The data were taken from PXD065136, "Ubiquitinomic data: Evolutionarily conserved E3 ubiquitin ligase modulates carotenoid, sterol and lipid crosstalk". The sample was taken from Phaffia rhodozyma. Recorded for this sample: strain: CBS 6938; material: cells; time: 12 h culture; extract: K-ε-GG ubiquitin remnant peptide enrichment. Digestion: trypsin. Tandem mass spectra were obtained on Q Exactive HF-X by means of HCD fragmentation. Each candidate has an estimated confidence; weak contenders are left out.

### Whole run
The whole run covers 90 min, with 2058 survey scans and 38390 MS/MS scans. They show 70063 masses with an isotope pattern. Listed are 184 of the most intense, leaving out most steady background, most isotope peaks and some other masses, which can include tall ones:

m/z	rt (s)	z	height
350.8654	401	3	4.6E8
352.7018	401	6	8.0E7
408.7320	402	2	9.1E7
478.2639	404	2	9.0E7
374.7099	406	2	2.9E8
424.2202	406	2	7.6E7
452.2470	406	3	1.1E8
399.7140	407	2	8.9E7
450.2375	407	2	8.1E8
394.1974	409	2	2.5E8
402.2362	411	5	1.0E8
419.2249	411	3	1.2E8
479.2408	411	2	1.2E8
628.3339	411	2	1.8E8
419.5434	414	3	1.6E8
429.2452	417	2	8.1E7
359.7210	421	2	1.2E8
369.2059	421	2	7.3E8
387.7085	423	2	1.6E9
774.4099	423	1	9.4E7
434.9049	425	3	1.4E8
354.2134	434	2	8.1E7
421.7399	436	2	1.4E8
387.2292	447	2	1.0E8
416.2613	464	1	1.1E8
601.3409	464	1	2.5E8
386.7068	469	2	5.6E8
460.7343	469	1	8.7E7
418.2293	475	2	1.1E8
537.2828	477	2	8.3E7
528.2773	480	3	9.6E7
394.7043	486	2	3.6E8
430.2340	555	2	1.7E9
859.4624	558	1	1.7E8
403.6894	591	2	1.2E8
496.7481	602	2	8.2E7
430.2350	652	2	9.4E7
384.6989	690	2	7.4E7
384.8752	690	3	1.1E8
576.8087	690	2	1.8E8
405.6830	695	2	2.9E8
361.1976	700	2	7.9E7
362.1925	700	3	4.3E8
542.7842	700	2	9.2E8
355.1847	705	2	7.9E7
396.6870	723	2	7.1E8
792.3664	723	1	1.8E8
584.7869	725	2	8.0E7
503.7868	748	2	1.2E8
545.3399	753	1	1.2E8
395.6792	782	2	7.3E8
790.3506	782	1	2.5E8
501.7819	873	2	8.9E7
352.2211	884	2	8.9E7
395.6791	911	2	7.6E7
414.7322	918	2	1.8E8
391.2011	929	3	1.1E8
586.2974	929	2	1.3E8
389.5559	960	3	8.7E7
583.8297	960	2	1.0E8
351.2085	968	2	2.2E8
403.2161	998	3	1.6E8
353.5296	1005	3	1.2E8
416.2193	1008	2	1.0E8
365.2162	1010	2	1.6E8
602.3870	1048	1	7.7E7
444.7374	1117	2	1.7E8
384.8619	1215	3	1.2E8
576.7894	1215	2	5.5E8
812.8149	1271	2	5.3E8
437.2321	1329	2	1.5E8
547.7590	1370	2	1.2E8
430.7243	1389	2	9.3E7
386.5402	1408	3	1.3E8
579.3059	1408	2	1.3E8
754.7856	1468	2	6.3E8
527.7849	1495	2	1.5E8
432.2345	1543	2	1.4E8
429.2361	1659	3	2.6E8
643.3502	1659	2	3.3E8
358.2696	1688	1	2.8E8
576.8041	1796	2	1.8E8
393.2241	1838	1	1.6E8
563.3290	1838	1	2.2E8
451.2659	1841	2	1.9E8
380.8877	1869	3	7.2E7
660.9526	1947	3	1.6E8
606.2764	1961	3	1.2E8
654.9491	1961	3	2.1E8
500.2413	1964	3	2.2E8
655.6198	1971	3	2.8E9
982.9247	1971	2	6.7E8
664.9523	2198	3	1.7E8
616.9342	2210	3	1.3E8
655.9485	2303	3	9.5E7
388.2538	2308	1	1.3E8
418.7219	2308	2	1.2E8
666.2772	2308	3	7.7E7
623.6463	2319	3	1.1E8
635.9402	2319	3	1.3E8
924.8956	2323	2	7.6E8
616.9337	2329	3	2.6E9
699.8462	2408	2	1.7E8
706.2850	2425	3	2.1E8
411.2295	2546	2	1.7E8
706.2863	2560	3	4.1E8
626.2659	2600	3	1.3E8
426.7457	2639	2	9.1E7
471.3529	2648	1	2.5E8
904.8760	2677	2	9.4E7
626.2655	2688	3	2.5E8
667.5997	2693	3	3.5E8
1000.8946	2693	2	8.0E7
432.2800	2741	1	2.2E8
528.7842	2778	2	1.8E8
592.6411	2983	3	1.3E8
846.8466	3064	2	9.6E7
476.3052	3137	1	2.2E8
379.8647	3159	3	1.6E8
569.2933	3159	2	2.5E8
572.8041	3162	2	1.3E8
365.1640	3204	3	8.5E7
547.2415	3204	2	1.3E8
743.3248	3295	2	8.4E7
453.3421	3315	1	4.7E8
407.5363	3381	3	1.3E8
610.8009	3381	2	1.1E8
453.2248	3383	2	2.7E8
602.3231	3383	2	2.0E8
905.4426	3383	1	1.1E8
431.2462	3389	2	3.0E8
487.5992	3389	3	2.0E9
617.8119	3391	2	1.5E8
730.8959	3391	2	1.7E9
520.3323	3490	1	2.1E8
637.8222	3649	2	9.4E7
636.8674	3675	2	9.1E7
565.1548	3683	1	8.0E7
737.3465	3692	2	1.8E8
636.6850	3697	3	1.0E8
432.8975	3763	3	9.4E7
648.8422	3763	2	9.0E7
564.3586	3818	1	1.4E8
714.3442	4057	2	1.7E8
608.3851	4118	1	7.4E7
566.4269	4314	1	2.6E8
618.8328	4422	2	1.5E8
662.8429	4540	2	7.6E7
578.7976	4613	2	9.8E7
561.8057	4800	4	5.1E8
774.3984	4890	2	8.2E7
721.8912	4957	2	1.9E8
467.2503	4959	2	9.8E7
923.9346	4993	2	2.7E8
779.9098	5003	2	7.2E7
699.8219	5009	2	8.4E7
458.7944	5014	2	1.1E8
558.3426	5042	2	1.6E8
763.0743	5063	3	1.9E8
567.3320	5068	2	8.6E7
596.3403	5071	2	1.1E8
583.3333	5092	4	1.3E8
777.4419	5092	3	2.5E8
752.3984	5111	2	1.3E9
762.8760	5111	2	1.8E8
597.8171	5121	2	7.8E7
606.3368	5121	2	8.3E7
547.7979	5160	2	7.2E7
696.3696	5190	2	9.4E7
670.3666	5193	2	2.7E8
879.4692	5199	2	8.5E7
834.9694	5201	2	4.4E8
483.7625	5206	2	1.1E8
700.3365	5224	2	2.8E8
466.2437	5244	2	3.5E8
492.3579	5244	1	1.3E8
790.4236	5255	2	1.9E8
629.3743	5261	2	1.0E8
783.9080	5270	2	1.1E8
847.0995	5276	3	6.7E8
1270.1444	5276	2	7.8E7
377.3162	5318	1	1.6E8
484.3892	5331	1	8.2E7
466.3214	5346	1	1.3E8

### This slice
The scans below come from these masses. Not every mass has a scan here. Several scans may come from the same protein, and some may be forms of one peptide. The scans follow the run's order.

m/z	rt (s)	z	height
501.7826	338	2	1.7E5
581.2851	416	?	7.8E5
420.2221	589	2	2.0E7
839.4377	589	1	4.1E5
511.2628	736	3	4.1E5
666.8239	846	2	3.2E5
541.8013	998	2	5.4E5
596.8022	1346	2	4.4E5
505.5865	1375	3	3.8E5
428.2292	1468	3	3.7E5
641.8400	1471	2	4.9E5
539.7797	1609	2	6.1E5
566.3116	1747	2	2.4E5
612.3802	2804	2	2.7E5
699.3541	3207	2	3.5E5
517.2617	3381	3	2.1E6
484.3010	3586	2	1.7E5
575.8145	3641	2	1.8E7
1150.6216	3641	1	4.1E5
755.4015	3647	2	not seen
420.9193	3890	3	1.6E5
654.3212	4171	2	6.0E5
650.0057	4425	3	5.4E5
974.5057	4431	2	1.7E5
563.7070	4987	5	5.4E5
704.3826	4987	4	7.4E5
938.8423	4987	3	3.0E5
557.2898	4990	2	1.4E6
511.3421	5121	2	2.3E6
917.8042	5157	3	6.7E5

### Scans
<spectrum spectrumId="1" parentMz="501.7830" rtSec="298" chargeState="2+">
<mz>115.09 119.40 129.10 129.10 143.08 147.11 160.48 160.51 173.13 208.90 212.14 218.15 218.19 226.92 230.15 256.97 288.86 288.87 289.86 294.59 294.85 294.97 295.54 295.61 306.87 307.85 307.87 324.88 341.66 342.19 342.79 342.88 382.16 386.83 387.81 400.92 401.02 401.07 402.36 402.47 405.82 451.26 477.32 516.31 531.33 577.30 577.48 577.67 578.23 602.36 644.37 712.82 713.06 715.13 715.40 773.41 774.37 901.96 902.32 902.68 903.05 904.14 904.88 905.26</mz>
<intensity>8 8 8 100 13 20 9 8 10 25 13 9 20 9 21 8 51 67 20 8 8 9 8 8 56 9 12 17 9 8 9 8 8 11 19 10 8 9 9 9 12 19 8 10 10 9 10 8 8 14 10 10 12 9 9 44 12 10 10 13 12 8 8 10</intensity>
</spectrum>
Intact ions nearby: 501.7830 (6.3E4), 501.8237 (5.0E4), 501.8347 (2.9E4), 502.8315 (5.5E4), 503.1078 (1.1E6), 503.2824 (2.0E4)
Matched peaks: y1-H2O at 129.10 | y1 at 147.11 | b2-H2O at 212.14 | y2 at 218.15 | b2 at 230.15 | y8^2+ at 451.26 | y5 at 516.31 | y6 at 644.37 | y7 at 773.41
Suggested sequence: TKEQVQAAK
Match probability: 0.99

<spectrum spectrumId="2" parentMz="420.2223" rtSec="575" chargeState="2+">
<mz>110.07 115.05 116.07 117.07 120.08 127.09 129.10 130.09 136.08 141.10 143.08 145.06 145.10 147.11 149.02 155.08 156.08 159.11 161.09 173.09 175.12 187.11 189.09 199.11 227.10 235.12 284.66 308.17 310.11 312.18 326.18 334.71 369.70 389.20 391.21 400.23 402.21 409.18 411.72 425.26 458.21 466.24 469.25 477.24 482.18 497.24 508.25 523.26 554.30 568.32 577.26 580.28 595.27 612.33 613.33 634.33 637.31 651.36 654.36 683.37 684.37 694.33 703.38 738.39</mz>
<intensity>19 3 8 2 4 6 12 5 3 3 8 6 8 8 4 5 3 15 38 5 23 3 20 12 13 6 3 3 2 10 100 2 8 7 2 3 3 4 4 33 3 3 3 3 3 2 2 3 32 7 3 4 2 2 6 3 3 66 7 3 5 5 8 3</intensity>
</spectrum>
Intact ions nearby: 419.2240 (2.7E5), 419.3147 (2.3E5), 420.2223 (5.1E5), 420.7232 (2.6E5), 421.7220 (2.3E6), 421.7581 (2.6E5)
Matched peaks: immonium H at 110.07 | a2 at 161.09 | y1 at 175.12 | b2 at 189.09 | internal PE-CO at 199.11 | internal PE at 227.10 | y2 at 312.18 | y5^2+ at 326.18 | y6^2+ at 369.70 | y3 at 425.26 | internal PELH at 477.24 | y4 at 554.30 | y5-NH3 at 634.33 | y5 at 651.36 | y6 at 738.39
Suggested sequence: TSPELHR
Match probability: 0.95
Likely co-fragmented peptide: SGGGGGGFSR [z=2] - b2 at 145.06 | y4 at 466.24 | y5 at 523.26 | y6 at 580.28 | y7 at 637.31 | y8 at 694.33

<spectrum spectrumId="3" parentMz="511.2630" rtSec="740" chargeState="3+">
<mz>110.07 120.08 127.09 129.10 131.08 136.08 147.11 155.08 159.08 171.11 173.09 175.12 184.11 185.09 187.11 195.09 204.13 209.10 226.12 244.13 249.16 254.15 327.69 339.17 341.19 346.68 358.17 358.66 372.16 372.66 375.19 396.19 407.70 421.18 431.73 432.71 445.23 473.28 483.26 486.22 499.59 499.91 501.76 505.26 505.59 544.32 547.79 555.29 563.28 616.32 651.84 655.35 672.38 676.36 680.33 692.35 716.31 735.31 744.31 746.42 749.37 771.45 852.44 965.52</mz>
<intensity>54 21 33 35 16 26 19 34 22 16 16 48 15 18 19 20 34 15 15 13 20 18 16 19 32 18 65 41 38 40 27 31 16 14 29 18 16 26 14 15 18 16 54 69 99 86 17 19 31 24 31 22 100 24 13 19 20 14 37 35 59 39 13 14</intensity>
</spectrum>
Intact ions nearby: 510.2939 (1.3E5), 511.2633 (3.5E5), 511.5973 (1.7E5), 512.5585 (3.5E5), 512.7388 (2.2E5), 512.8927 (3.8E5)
Matched peaks: immonium H at 110.07 | internal TA-H2O at 155.08 | internal TA at 173.09 | y1 at 175.12 | internal GH at 195.09 | internal AH at 209.10 | b7-H2O^2+ at 372.16 | b7-NH3^2+ at 372.66 | b4-NH3 at 421.18 | y4 at 473.28 | y9^2+ at 483.26 | b9-NH3^2+ at 486.22 | precursor-H2O^3+ at 505.26 | precursor-NH3^3+ at 505.59 | y5 at 544.32 | y10^2+ at 547.79 | y11^2+ at 616.32 | y12^2+ at 651.84 | y6-NH3 at 655.35 | y6 at 672.38 | b7-NH3 at 744.31 | y7 at 771.45 | y9 at 965.52
Suggested sequence: QTAHEGHVQANALR
Match probability: 0.99

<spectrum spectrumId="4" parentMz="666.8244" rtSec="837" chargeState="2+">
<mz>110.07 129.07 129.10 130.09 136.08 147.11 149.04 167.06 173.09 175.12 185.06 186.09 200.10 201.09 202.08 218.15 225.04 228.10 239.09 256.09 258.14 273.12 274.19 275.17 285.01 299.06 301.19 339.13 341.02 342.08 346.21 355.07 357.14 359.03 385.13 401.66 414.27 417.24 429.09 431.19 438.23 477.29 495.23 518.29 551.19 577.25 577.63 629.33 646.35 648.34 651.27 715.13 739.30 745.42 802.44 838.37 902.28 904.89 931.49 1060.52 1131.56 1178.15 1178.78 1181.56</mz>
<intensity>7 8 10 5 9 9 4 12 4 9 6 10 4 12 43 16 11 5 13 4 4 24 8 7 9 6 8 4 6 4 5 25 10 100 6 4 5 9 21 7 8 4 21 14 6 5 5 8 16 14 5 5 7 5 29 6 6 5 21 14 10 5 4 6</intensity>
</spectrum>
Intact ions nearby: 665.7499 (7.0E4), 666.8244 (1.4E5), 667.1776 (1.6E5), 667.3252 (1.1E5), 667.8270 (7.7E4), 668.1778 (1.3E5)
Matched peaks: y1-H2O at 129.10 | y1-NH3 at 130.09 | y1 at 147.11 | b2-NH3 at 185.06 | b2 at 202.08 | y2 at 218.15 | b3-NH3 at 256.09 | b3 at 273.12 | y3 at 346.21 | b4-NH3 at 385.13 | y4 at 417.24 | y5 at 518.29 | y6-NH3 at 629.33 | y6 at 646.35 | y7 at 745.42 | y8 at 802.44 | y9 at 931.49 | y10 at 1060.52 | y11 at 1131.56
Suggested sequence: SNAEEGVQTAQAK
Match probability: 0.99

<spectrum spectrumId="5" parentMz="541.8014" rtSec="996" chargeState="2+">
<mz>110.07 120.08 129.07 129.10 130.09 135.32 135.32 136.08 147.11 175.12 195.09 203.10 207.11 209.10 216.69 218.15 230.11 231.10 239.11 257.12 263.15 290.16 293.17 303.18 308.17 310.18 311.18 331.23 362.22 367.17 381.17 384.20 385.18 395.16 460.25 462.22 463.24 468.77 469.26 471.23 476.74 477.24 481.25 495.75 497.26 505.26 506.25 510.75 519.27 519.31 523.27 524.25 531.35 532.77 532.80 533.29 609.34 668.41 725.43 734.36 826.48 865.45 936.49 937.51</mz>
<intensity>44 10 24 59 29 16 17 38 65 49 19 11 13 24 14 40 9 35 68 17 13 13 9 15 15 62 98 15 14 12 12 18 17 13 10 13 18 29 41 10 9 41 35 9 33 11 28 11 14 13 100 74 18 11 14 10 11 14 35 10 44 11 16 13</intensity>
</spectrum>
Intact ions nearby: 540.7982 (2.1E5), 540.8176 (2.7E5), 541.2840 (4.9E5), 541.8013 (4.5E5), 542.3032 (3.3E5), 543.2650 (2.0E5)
Matched peaks: immonium H at 110.07 | b2 at 129.07 | y1-H2O at 129.10 | y1-NH3 at 130.09 | y1 at 147.11 | y2 at 218.15 | b3-H2O at 239.11 | b3 at 257.12 | y3 at 331.23 | y9-H2O^2+ at 468.77 | y9-NH3^2+ at 469.26 | y5 at 531.35 | precursor-NH3^2+ at 533.29 | y6 at 668.41 | y7 at 725.43 | b8-H2O at 734.36 | y8 at 826.48 | b9 at 865.45 | b10 at 936.49 | y9-NH3 at 937.51
Suggested sequence: GAQTGHSLLAK
Match probability: 0.99

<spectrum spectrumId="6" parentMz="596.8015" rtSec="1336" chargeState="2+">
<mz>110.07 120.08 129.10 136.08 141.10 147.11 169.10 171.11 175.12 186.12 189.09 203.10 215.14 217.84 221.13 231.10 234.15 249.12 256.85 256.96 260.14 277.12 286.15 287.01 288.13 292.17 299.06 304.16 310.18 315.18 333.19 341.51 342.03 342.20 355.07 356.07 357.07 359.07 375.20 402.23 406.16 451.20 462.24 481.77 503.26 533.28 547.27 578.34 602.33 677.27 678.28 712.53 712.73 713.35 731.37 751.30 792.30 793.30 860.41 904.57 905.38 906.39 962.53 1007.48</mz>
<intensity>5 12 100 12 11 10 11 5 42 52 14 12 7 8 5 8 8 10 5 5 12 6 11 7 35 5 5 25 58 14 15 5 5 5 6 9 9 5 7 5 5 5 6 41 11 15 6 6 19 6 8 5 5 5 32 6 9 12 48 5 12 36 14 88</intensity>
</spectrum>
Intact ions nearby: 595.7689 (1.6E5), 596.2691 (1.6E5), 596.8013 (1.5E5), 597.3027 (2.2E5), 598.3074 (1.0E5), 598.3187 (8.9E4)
Matched peaks: immonium F at 120.08 | b2-NH3 at 169.10 | y1 at 175.12 | b2 at 186.12 | internal FE-CO at 249.12 | internal FE at 277.12 | y2-H2O at 286.15 | y2 at 304.16 | b3-H2O at 315.18 | b3 at 333.19 | y3 at 375.20 | internal FEE at 406.16 | b4 at 462.24 | y4 at 503.26 | y5 at 602.33 | y6-H2O at 713.35 | y6 at 731.37 | y7 at 860.41 | y8 at 1007.48
Suggested sequence: GKFEEVQAER
Match probability: 0.99

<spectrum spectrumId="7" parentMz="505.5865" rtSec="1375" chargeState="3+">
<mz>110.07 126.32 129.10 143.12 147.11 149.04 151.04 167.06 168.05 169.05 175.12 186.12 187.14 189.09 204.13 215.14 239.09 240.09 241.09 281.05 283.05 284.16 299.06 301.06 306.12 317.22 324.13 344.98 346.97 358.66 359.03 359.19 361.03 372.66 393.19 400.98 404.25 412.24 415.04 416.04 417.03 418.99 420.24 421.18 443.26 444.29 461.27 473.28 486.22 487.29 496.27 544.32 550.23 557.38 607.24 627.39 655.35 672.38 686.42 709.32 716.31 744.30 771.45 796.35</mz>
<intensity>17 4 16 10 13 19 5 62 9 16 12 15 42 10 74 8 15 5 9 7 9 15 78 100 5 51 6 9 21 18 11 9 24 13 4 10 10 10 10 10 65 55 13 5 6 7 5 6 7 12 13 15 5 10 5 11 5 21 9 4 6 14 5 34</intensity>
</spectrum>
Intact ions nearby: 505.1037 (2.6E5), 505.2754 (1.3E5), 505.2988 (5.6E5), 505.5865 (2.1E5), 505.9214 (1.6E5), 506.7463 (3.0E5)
Against scan 3, this peptide measures about 17.03 Da lighter. Shared peaks include scan 3's y1, y4, y5, y6 and y7.
Matched peaks: immonium H at 110.07 | y1 at 175.12 | b7^2+ at 372.66 | a4 at 393.19 | b4 at 421.18 | y4 at 473.28 | b9^2+ at 486.22 | y5 at 544.32 | b5 at 550.23 | b6 at 607.24 | y6-NH3 at 655.35 | y6 at 672.38 | a7 at 716.31 | b7 at 744.30 | y7 at 771.45
Suggested sequence: [Gln->pyro-Glu]-QTAHEGHVQANALR
Match probability: 0.90

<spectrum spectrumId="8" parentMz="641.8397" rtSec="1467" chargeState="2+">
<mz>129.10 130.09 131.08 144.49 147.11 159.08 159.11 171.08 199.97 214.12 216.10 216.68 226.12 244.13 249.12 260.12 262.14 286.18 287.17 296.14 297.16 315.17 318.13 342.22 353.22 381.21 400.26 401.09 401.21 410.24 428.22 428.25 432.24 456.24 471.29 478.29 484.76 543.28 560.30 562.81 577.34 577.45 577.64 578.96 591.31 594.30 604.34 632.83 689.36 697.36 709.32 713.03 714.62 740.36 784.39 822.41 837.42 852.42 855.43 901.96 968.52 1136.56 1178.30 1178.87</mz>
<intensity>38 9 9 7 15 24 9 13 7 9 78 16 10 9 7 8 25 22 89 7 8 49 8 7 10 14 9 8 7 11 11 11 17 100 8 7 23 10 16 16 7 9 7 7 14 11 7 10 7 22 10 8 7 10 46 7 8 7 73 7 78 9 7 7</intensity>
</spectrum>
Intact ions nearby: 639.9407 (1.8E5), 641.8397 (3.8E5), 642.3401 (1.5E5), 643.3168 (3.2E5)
Matched peaks: y1-H2O at 129.10 | y1-NH3 at 130.09 | a2 at 131.08 | y1 at 147.11 | b2 at 159.08 | internal GGV at 214.12 | b3 at 216.10 | y2-H2O at 244.13 | y2 at 262.14 | a4 at 287.17 | internal ASH at 296.14 | b4-H2O at 297.16 | b4 at 315.17 | a5 at 400.26 | b5-H2O at 410.24 | y8^2+ at 428.22 | b5 at 428.25 | y4 at 432.24 | y9^2+ at 484.76 | y5-NH3 at 543.28 | y5 at 560.30 | y11^2+ at 562.81 | y12^2+ at 591.31 | precursor-H2O^2+ at 632.83 | y6 at 697.36 | y7 at 784.39 | y8-H2O at 837.42 | y8 at 855.43 | y9 at 968.52 | b12 at 1136.56
Suggested sequence: TGGVLASHQGIDK
Match probability: 0.99

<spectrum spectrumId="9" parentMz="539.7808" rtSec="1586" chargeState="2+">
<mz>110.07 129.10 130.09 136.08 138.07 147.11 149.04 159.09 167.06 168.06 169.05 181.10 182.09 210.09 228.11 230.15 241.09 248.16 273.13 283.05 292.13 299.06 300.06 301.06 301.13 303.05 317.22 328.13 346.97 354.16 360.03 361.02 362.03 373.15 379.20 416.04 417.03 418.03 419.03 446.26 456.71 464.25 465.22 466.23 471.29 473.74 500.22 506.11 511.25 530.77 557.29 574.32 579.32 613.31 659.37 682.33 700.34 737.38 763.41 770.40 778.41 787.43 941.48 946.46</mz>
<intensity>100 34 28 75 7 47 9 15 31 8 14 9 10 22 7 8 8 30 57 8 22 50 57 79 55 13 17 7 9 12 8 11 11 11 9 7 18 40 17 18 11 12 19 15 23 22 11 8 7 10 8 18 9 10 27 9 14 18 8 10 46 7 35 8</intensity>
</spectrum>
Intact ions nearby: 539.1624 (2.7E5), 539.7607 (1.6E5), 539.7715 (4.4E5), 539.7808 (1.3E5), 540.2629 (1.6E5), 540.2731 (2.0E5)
Matched peaks: y1-H2O at 129.10 | y1-NH3 at 130.09 | immonium Y at 136.08 | y1 at 147.11 | b3 at 292.13 | y4 at 471.29 | y6 at 659.37 | y7-NH3 at 770.40 | y7 at 787.43
Suggested sequence: GAYQSTPNIK
Match probability: 0.90

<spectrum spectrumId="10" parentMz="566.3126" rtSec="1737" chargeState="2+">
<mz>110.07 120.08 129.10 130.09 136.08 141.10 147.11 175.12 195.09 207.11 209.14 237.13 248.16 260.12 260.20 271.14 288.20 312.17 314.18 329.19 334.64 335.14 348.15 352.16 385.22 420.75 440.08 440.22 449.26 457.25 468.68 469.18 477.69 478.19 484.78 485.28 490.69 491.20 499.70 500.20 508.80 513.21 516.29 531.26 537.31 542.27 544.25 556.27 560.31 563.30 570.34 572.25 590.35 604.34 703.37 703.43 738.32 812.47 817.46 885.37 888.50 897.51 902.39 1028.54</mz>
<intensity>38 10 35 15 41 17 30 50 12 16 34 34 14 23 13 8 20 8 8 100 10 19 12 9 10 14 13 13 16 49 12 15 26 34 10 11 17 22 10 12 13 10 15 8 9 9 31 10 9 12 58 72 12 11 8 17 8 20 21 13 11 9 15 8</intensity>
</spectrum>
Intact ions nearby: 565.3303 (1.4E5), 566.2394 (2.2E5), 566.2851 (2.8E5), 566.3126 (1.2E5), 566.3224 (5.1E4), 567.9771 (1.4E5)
Matched peaks: immonium H at 110.07 | y1-H2O at 129.10 | y1-NH3 at 130.09 | immonium Y at 136.08 | y1 at 147.11 | a2 at 207.11 | y2 at 248.16 | y7^2+ at 420.75 | y8^2+ at 449.26 | y9^2+ at 484.78 | y9^2+ M+1 at 485.28 | b5 at 542.27 | y5 at 590.35 | y6 at 703.43 | y8 at 897.51
Suggested sequence: YAGHLTIQTK
Match probability: 0.99

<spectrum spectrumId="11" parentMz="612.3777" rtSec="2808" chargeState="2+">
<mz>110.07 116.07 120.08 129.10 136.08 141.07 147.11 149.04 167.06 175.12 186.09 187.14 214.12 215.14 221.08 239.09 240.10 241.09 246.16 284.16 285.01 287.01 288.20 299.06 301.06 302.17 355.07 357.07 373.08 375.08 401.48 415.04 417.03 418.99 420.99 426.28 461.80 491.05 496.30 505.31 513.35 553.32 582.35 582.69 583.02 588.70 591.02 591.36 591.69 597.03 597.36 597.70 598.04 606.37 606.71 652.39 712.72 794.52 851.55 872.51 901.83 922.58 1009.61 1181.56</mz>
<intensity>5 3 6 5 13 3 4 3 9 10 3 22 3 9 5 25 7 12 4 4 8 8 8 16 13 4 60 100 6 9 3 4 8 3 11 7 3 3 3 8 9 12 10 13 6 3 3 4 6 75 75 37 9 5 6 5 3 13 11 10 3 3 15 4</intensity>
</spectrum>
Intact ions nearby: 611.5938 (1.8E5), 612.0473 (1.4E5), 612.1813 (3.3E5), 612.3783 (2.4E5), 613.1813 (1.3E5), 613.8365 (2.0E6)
Matched peaks: y1 at 175.12 | a2 at 187.14 | b2 at 215.14 | b3-H2O at 284.16 | b3 at 302.17 | y8^2+ at 426.28 | y9^2+ at 461.80 | y10^2+ at 505.31 | y4 at 513.35 | y7 at 794.52 | y8 at 851.55 | y9 at 922.58 | y10 at 1009.61
Suggested sequence: TLSAGPLAPIKR
Match probability: 0.99

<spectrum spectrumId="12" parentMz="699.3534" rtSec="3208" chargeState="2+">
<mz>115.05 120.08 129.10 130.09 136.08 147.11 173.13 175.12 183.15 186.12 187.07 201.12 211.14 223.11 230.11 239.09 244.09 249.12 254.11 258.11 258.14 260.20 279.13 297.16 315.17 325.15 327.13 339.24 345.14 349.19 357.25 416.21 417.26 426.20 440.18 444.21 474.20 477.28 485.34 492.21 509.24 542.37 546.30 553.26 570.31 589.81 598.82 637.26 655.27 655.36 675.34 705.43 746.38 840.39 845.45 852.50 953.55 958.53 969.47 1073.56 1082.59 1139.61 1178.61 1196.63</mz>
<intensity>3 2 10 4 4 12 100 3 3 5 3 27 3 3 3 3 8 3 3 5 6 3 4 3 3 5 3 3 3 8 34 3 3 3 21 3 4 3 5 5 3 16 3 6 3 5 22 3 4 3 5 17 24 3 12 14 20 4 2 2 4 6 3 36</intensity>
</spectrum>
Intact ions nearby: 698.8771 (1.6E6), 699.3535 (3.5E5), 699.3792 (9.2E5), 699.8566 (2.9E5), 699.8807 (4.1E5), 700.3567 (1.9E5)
Matched peaks: y1 at 175.12 | b3 at 254.11 | a4 at 297.16 | b4 at 325.15 | y2 at 417.26 | b5 at 440.18 | y3 at 546.30 | b6 at 553.26 | y4 at 675.34 | y5 at 746.38 | y6 at 845.45 | y7 at 958.53 | y8 at 1073.56
Suggested sequence: [Gln->pyro-Glu]-QAAADLVAEEK[GG]R
Match probability: 0.99
Likely co-fragmented peptide: SLGGETFYGKPLK [z=2] - y1 at 147.11 | b2 at 201.12 | b3 at 258.14 | y2 at 260.20 | b4 at 315.17 | y3 at 357.25 | b5 at 444.21 | y4 at 485.34 | y5 at 542.37 | y6 at 705.43 | y7 at 852.50 | y8 at 953.55 | y9 at 1082.59 | y10 at 1139.61 | y11 at 1196.63

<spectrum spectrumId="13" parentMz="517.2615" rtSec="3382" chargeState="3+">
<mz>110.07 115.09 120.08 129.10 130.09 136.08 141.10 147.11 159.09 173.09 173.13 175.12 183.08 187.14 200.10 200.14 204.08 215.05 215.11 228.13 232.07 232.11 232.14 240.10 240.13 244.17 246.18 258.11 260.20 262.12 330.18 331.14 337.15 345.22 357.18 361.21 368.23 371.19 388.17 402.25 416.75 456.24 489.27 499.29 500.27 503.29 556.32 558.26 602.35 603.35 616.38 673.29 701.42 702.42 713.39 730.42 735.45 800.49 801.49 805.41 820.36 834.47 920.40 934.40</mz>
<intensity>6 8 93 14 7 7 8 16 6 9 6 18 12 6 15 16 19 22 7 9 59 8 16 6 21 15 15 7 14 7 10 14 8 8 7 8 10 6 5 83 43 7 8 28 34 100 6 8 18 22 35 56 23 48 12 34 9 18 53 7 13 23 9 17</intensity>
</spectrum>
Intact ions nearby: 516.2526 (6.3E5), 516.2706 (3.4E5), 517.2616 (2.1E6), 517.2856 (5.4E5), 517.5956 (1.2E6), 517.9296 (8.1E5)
Matched peaks: immonium F at 120.08 | y1 at 175.12 | internal NL-CO at 200.14 | y2-NH3 at 215.11 | internal NL at 228.13 | y2 at 232.14 | internal FN at 262.12 | b2 at 330.18 | b6^2+ at 337.15 | y3 at 345.22 | y4 at 402.25 | y5 at 503.29 | b5 at 558.26 | y6 at 616.38 | b6 at 673.29 | y7-NH3 at 713.39 | y7 at 730.42 | b7 at 820.36 | b8 at 934.40
Suggested sequence: K[GG]SGGNDFNLTGLGR
Match probability: 0.99

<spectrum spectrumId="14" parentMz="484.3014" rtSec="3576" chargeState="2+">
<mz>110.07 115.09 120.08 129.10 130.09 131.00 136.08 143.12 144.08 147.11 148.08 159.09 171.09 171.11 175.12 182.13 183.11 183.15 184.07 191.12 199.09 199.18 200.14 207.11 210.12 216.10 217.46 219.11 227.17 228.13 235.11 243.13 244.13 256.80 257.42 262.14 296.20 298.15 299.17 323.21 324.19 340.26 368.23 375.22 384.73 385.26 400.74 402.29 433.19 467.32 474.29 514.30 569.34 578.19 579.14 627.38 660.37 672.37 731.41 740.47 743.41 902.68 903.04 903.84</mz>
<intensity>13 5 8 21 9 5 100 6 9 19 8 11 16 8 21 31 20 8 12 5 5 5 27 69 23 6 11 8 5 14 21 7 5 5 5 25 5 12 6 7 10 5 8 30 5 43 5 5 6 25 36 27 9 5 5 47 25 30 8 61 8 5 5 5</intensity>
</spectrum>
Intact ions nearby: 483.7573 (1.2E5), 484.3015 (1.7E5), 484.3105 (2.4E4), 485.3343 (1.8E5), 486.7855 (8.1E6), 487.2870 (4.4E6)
Matched peaks: y1 at 175.12 | a2 at 200.14 | b2-H2O at 210.12 | b2 at 228.13 | b3-H2O at 323.21 | b3-NH3 at 324.19 | y3-NH3 at 368.23 | y3 at 385.26 | y4 at 514.30 | y5 at 627.38 | y6 at 740.47
Suggested sequence: QVILEPLR
Match probability: 0.99

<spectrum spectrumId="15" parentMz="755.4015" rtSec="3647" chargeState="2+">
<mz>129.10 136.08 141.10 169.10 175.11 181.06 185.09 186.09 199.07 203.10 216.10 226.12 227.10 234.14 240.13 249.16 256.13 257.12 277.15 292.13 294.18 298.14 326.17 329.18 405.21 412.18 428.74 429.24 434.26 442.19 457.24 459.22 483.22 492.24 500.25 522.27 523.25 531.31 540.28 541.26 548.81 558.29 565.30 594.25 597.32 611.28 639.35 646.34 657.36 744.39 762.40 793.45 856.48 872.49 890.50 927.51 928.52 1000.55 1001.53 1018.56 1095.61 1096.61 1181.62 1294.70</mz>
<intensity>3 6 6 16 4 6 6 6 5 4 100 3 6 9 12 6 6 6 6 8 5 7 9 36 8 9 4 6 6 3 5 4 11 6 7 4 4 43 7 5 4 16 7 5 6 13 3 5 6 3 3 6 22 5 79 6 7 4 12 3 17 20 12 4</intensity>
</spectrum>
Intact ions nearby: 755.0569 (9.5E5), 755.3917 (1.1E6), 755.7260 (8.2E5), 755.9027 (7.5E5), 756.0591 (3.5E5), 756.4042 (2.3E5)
Matched peaks: y1-H2O at 129.10 | immonium Y at 136.08 | b2-NH3 at 199.07 | b2 at 216.10 | internal QP at 226.12 | y2 at 234.14 | internal IY-CO at 249.16 | internal IY at 277.15 | internal YQ at 292.13 | internal PPV at 294.18 | b3 at 329.18 | internal QIY at 405.21 | y4 at 434.26 | internal PPVY at 457.24 | b4 at 492.24 | internal PPVYT at 558.29 | y5 at 597.32 | internal PPVYTV at 657.36 | y7 at 793.45 | y8-H2O at 872.49 | y8 at 890.50 | y9-H2O at 1000.55 | y9-NH3 at 1001.53 | y9 at 1018.56 | y10 at 1181.62 | y11 at 1294.70
Suggested sequence: SQIYQPPVYTVSK
Match probability: 0.99

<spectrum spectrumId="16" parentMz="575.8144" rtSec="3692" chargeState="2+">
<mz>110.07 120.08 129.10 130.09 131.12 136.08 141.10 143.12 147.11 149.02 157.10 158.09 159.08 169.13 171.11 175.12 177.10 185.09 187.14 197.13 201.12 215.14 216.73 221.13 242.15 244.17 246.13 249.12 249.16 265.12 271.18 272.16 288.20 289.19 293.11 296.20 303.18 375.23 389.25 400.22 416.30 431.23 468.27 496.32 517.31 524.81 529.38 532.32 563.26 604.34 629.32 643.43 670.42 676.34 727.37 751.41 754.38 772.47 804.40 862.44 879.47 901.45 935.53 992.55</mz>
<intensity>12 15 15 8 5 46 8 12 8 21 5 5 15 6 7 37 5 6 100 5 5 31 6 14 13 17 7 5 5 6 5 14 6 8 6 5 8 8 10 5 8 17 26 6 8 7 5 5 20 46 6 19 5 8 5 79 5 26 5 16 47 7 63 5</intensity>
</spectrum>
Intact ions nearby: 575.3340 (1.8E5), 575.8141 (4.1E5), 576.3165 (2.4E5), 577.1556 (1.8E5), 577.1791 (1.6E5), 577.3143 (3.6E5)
Matched peaks: immonium F at 120.08 | y1-NH3 at 158.09 | b2 at 159.08 | y1 at 175.12 | a3 at 244.17 | y2-NH3 at 271.18 | b3 at 272.16 | y2 at 288.20 | y3 at 389.25 | b4 at 400.22 | y7-H2O^2+ at 431.23 | y4 at 517.31 | y5 at 604.34 | y6 at 751.41 | y7-NH3 at 862.44 | y7 at 879.47 | y8 at 992.55
Suggested sequence: TGLQFSQTLR
Match probability: 0.99
Likely co-fragmented peptide: TLYENLLKR [z=2] - b2 at 215.14 | y3 at 416.30 | y4 at 529.38 | y5 at 643.43 | y6 at 772.47 | y7 at 935.53

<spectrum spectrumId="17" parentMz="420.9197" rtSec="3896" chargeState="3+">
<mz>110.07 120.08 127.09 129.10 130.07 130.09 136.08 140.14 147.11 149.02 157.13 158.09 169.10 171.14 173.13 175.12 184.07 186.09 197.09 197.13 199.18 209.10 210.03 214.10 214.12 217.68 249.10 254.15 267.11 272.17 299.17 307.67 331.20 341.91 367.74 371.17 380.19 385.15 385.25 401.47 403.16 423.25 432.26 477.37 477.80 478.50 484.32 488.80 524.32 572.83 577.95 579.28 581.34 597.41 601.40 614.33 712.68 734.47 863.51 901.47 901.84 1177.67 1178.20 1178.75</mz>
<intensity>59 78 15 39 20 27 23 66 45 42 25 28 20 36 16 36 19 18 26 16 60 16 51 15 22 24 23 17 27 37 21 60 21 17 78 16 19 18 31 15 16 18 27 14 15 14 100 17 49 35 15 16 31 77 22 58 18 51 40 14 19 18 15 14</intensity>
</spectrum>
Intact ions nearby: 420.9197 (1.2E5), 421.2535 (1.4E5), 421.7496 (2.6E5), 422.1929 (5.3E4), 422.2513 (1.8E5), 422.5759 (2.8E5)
Matched peaks: immonium H at 110.07 | y1-NH3 at 158.09 | y1 at 175.12 | b2-NH3 at 197.09 | b2 at 214.12 | y2 at 272.17 | internal NAI at 299.17 | y6^2+ at 367.74 | internal IEH at 380.19 | y3 at 385.25 | y7-H2O^2+ at 423.25 | y7^2+ at 432.26 | y4 at 484.32 | y8^2+ at 488.80 | y9^2+ at 524.32 | y10-NH3^2+ at 572.83 | y10^2+ at 581.34 | y5 at 597.41 | y6 at 734.47 | y7 at 863.51
Suggested sequence: VNAIEHIVIPR
Match probability: 0.99

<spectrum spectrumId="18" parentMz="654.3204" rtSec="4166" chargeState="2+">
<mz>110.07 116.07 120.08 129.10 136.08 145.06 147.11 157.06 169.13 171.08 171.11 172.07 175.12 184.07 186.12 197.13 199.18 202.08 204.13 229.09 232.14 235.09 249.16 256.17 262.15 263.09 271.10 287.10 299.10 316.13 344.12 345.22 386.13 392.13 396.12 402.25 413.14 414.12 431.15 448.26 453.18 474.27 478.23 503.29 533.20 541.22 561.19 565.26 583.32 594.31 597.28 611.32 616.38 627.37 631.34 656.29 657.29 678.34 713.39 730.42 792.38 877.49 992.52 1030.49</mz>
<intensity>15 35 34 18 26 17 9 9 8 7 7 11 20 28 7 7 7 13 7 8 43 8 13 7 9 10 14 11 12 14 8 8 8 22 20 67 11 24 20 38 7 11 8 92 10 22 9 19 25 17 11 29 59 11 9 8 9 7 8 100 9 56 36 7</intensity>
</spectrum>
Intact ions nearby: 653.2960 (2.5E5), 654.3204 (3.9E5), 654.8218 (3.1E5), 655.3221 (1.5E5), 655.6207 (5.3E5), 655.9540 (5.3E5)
Compared with scan 13, the neutral mass is about 242.14 Da lighter. Shared peaks include scan 13's y1, y2, y3, y4, y5, y6 and y7. Shifted by that mass: that scan's b5 to 316.13 (b4 here), b6 to 431.15 (b5 here).
Matched peaks: immonium F at 120.08 | b2 at 145.06 | internal GL at 171.11 | internal GN at 172.07 | y1 at 175.12 | b3-H2O at 184.07 | b3 at 202.08 | internal GGN at 229.09 | y2 at 232.14 | internal GND at 287.10 | b4-NH3 at 299.10 | b4 at 316.13 | internal GGND at 344.12 | y3 at 345.22 | y4 at 402.25 | b5-H2O at 413.14 | b5-NH3 at 414.12 | b5 at 431.15 | y5 at 503.29 | b6-NH3 at 561.19 | y6 at 616.38 | y7-NH3 at 713.39 | y7 at 730.42 | y8 at 877.49 | y9 at 992.52
Suggested sequence: SGGNDFNLTGLGR
Match probability: 0.99

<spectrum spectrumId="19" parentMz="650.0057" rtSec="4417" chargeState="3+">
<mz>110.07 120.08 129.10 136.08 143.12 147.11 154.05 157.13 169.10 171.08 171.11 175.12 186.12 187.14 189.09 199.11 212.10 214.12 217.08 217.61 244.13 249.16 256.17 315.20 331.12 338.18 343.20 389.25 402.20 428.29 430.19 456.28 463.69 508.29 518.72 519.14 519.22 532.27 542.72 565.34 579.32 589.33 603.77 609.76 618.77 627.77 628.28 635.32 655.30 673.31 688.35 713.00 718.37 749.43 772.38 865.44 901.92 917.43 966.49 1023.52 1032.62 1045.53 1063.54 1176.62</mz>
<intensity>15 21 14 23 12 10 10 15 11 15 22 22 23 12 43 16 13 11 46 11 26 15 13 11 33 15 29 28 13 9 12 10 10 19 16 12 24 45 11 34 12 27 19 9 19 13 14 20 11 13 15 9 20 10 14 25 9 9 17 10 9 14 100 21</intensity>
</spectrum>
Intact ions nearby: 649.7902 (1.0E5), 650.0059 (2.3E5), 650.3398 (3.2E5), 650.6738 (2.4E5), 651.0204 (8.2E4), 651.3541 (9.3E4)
Matched peaks: immonium F at 120.08 | y1-H2O at 129.10 | y1 at 147.11 | internal PT-CO at 171.11 | internal NV-CO at 186.12 | a2 at 189.09 | internal PT at 199.11 | internal NV at 214.12 | b2 at 217.08 | internal VSG at 244.13 | internal GVV at 256.17 | b3 at 331.12 | internal VSGV at 343.20 | y2 at 389.25 | a4 at 402.20 | b4 at 430.19 | y8^2+ at 532.27 | y4 at 589.33 | b7-H2O at 655.30 | b7 at 673.31 | y5 at 718.37 | b8 at 772.38 | y6 at 865.44 | y7 at 966.49 | y8-H2O at 1045.53 | y8 at 1063.54 | y9 at 1176.62
Suggested sequence: SENVSGVVLPTFEAEK[GG]K
Match probability: 0.99

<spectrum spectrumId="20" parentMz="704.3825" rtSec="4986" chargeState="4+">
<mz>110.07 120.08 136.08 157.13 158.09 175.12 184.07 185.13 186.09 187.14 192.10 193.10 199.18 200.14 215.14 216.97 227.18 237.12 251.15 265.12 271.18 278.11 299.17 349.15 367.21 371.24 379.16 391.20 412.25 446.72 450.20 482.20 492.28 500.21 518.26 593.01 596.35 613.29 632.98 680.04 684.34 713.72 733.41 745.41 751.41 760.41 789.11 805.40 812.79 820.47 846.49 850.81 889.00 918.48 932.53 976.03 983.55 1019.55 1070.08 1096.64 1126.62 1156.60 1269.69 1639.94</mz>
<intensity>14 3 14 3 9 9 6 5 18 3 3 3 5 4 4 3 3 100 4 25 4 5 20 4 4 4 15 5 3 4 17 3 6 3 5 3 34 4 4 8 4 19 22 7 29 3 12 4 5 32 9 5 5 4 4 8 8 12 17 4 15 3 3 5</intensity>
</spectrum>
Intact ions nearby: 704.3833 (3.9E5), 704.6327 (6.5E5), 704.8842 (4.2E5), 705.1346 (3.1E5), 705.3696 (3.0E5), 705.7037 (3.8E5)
Matched peaks: immonium H at 110.07 | immonium F at 120.08 | immonium Y at 136.08 | internal AI-CO at 157.13 | y1-NH3 at 158.09 | y1 at 175.12 | internal AI at 185.13 | internal NA at 186.09 | internal LT-CO at 187.14 | internal IL-CO at 199.18 | internal LT at 215.14 | internal IL at 227.18 | a2 at 237.12 | internal LH at 251.15 | b2 at 265.12 | internal YN at 278.11 | internal NAI at 299.17 | internal YNA at 349.15 | y6^2+ at 367.21 | y3 at 371.24 | b3 at 379.16 | internal NAIL at 412.25 | b4 at 450.20 | y8^2+ at 492.28 | y15^3+ at 593.01 | y5 at 596.35 | y18^3+ at 680.04 | y19^3+ at 713.72 | y6 at 733.41 | y20^3+ at 751.41 | y21^3+ at 789.11 | y22^3+ at 812.79 | y14^2+ at 820.47 | y7 at 846.49 | y23^3+ at 850.81 | y15^2+ at 889.00 | y17^2+ at 976.03 | y8 at 983.55 | y18^2+ at 1019.55 | y19^2+ at 1070.08 | y9 at 1096.64 | y20^2+ at 1126.62 | y14 at 1639.94
Suggested sequence: TYNAILTSSSHPSFLVLHLHPQPVR
Match probability: 0.99

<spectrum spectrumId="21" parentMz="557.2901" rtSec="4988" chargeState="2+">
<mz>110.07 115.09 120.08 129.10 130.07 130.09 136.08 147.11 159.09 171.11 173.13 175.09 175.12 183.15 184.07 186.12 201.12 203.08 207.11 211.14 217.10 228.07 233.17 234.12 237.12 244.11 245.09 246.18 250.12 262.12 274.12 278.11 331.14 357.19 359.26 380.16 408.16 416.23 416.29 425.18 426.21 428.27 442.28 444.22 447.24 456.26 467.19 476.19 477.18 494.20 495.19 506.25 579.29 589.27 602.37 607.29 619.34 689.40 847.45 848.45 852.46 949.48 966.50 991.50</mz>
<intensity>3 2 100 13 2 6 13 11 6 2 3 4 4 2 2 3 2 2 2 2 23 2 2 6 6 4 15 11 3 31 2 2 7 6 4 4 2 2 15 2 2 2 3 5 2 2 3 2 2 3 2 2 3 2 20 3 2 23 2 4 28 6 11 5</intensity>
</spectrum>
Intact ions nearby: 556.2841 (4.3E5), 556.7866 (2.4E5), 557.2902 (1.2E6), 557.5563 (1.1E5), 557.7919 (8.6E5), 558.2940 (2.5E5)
Matched peaks: immonium F at 120.08 | y1-H2O at 129.10 | y1-NH3 at 130.09 | immonium Y at 136.08 | y1 at 147.11 | immonium W at 159.09 | internal GL at 171.11 | a2 at 234.12 | b2-H2O at 244.11 | b2-NH3 at 245.09 | y2 at 246.18 | internal NY-CO at 250.12 | b2 at 262.12 | internal SW at 274.12 | internal NY at 278.11 | internal SWG at 331.14 | internal WGL at 357.19 | y3 at 359.26 | b3-NH3 at 408.16 | y4 at 416.29 | b3 at 425.18 | internal SWGL at 444.22 | internal WGLV at 456.26 | b4-H2O at 494.20 | b4-NH3 at 495.19 | y5 at 602.37 | y6 at 689.40 | y7 at 852.46 | y8-NH3 at 949.48 | y8 at 966.50
Suggested sequence: FNYSWGLVK
Match probability: 0.99

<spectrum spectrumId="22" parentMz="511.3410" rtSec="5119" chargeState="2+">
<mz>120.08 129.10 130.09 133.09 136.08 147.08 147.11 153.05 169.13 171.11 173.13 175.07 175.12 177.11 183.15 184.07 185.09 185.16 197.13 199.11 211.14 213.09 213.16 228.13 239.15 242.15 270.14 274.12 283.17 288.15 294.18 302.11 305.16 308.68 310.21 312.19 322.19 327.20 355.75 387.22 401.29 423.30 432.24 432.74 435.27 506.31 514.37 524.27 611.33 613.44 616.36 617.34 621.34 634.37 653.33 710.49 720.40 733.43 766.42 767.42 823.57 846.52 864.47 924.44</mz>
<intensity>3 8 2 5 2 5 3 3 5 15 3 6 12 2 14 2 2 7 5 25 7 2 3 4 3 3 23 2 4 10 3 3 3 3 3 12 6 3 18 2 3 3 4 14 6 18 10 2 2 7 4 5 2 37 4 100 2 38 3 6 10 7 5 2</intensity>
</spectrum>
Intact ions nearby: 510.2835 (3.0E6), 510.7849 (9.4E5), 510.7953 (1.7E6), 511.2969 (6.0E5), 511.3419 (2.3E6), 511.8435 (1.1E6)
Matched peaks: a2 at 171.11 | y1 at 175.12 | b2 at 199.11 | b3-H2O at 294.18 | internal IPV at 310.21 | b3 at 312.19 | y6^2+ at 355.75 | y3 at 401.29 | internal IPVI at 423.30 | y4 at 514.37 | y5 at 613.44 | y6 at 710.49 | y7 at 823.57
Suggested sequence: TPIPVILLR
Match probability: 0.99
Likely co-fragmented peptide: SSIVQALFR [z=2] - b2 at 175.07 | b3 at 288.15 | y2 at 322.19 | b4 at 387.22 | y3 at 435.27 | y4 at 506.31 | y5 at 634.37 | y6 at 733.43 | y7 at 846.52

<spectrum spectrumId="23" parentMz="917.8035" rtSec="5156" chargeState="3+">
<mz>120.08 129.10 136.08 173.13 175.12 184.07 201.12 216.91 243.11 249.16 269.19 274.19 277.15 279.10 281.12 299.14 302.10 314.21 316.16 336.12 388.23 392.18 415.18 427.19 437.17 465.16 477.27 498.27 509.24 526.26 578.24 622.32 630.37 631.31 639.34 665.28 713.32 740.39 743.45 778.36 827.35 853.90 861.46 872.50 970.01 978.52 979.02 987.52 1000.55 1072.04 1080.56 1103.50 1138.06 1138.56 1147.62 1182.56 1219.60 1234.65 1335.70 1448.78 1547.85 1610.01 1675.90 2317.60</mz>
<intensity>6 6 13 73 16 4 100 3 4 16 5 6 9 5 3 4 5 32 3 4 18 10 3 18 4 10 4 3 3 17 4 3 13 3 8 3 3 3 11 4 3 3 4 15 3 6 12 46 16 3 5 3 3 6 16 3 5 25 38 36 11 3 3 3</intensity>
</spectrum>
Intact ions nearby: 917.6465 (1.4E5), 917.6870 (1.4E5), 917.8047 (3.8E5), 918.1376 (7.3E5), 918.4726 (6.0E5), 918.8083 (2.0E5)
Matched peaks: immonium F at 120.08 | immonium Y at 136.08 | a2 at 173.13 | y1 at 175.12 | b2 at 201.12 | internal NQ at 243.11 | internal IY-CO at 249.16 | y2 at 274.19 | internal IY at 277.15 | internal YD at 279.10 | internal PSN-H2O at 281.12 | internal PSN at 299.14 | internal DGE at 302.10 | b3 at 314.21 | internal YDG at 336.12 | y3 at 388.23 | internal IYD at 392.18 | internal PSNQ at 427.19 | internal YDGE at 465.16 | b4 at 477.27 | internal PSNQV at 526.26 | y4 at 630.37 | b6-H2O at 631.31 | internal PSNQVL at 639.34 | y5 at 743.45 | b7 at 778.36 | y6 at 872.50 | y16-H2O^2+ at 978.52 | y16-NH3^2+ at 979.02 | y16^2+ at 987.52 | y7 at 1000.55 | y18-NH3^2+ at 1072.04 | y18^2+ at 1080.56 | y19^2+ at 1138.06 | y19^2+ M+1 at 1138.56 | y8 at 1147.62 | y20^2+ at 1219.60 | y9 at 1234.65 | y10 at 1335.70 | y11 at 1448.78 | y12 at 1547.85 | y13 at 1675.90
Suggested sequence: TVIYDGEPSNQVLTSFQELK[GG]NVR
Match probability: 0.99

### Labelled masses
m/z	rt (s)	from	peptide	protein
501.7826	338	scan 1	TKEQVQAAK	MICOS complex subunit (A0A0F7SKQ0)
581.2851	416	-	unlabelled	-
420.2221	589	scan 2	TSPELHR	MICOS complex subunit (A0A0F7SKQ0)
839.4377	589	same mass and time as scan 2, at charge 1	TSPELHR	MICOS complex subunit (A0A0F7SKQ0)
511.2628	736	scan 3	QTAHEGHVQANALR	MICOS complex subunit (A0A0F7SKQ0)
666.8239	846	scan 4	SNAEEGVQTAQAK	MICOS complex subunit (A0A0F7SKQ0)
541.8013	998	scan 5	GAQTGHSLLAK	Vacuolar atp synthase subunit d (A0A0F7SPA5)
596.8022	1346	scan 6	GKFEEVQAER	MICOS complex subunit (A0A0F7SKQ0)
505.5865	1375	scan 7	[Gln->pyro-Glu]-QTAHEGHVQANALR	MICOS complex subunit (A0A0F7SKQ0)
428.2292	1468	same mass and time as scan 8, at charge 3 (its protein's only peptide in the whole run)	TGGVLASHQGIDK	Nad-aldehyde dehydrogenase (A0A0F7SUP5) (rests on one peptide)
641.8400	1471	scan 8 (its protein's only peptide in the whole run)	TGGVLASHQGIDK	Nad-aldehyde dehydrogenase (A0A0F7SUP5) (rests on one peptide)
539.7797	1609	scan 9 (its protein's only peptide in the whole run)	GAYQSTPNIK	Uncharacterized protein (A0A0F7SQP8) (rests on one peptide)
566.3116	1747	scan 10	YAGHLTIQTK	Mitochondrial fission 1 protein (A0A0F7SKD5)
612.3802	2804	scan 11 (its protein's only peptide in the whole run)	TLSAGPLAPIKR	Cytochrome P450 CYP2 subfamily (A0A0F7SWK9) (rests on one peptide)
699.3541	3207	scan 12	[Gln->pyro-Glu]-QAAADLVAEEK[GG]R	Vacuolar atp synthase subunit d (A0A0F7SPA5)
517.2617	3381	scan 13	K[GG]SGGNDFNLTGLGR	Vacuolar atp synthase subunit d (A0A0F7SPA5)
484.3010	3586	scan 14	QVILEPLR	MICOS complex subunit (A0A0F7SKQ0)
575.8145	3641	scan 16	TGLQFSQTLR	MICOS complex subunit (A0A0F7SKQ0)
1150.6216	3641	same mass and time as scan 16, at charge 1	TGLQFSQTLR	MICOS complex subunit (A0A0F7SKQ0)
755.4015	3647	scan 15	SQIYQPPVYTVSK	MICOS complex subunit (A0A0F7SKQ0)
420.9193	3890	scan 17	VNAIEHIVIPR	Vacuolar atp synthase subunit d (A0A0F7SPA5)
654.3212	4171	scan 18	SGGNDFNLTGLGR	Vacuolar atp synthase subunit d (A0A0F7SPA5)
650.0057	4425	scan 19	SENVSGVVLPTFEAEK[GG]K	Vacuolar atp synthase subunit d (A0A0F7SPA5)
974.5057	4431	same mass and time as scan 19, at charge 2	SENVSGVVLPTFEAEK[GG]K	Vacuolar atp synthase subunit d (A0A0F7SPA5)
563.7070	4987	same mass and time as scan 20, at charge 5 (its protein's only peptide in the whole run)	TYNAILTSSSHPSFLVLHLHPQPVR	Histidine kinase (A0A0F7SXZ2) (rests on one peptide)
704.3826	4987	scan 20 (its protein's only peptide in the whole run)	TYNAILTSSSHPSFLVLHLHPQPVR	Histidine kinase (A0A0F7SXZ2) (rests on one peptide)
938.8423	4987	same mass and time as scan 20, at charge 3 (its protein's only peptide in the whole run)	TYNAILTSSSHPSFLVLHLHPQPVR	Histidine kinase (A0A0F7SXZ2) (rests on one peptide)
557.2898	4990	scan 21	FNYSWGLVK	Mitochondrial fission 1 protein (A0A0F7SKD5)
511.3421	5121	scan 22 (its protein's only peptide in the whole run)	TPIPVILLR	Uroporphyrinogen III synthase UROS/HEM4 (A0A0F7SRB0) (rests on one peptide)
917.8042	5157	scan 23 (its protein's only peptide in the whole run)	TVIYDGEPSNQVLTSFQELK[GG]NVR	Acyl-CoA synthetase (A0A0F7SYE8) (rests on one peptide)

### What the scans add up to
- Scans 1, 2, 3, 4, 6, 7, 14, 15 and 16: 8 peptides of MICOS complex subunit (A0A0F7SKQ0, Phaffia rhodozyma). These scans cover residues 173-179, 221-230, 245-257, 355-368, 380-392, 429-447 and 454-461 of its 478 residues.
- Scans 5, 12, 13, 17, 18 and 19: 6 peptides of Vacuolar atp synthase subunit d (A0A0F7SPA5, Phaffia rhodozyma). These scans cover residues 20-30, 93-122, 165-175 and 209-220 of its 257 residues.
- Scans 10 and 21: 2 peptides of Mitochondrial fission 1 protein (A0A0F7SKD5, Phaffia rhodozyma). These scans cover residues 32-50 of its 155 residues.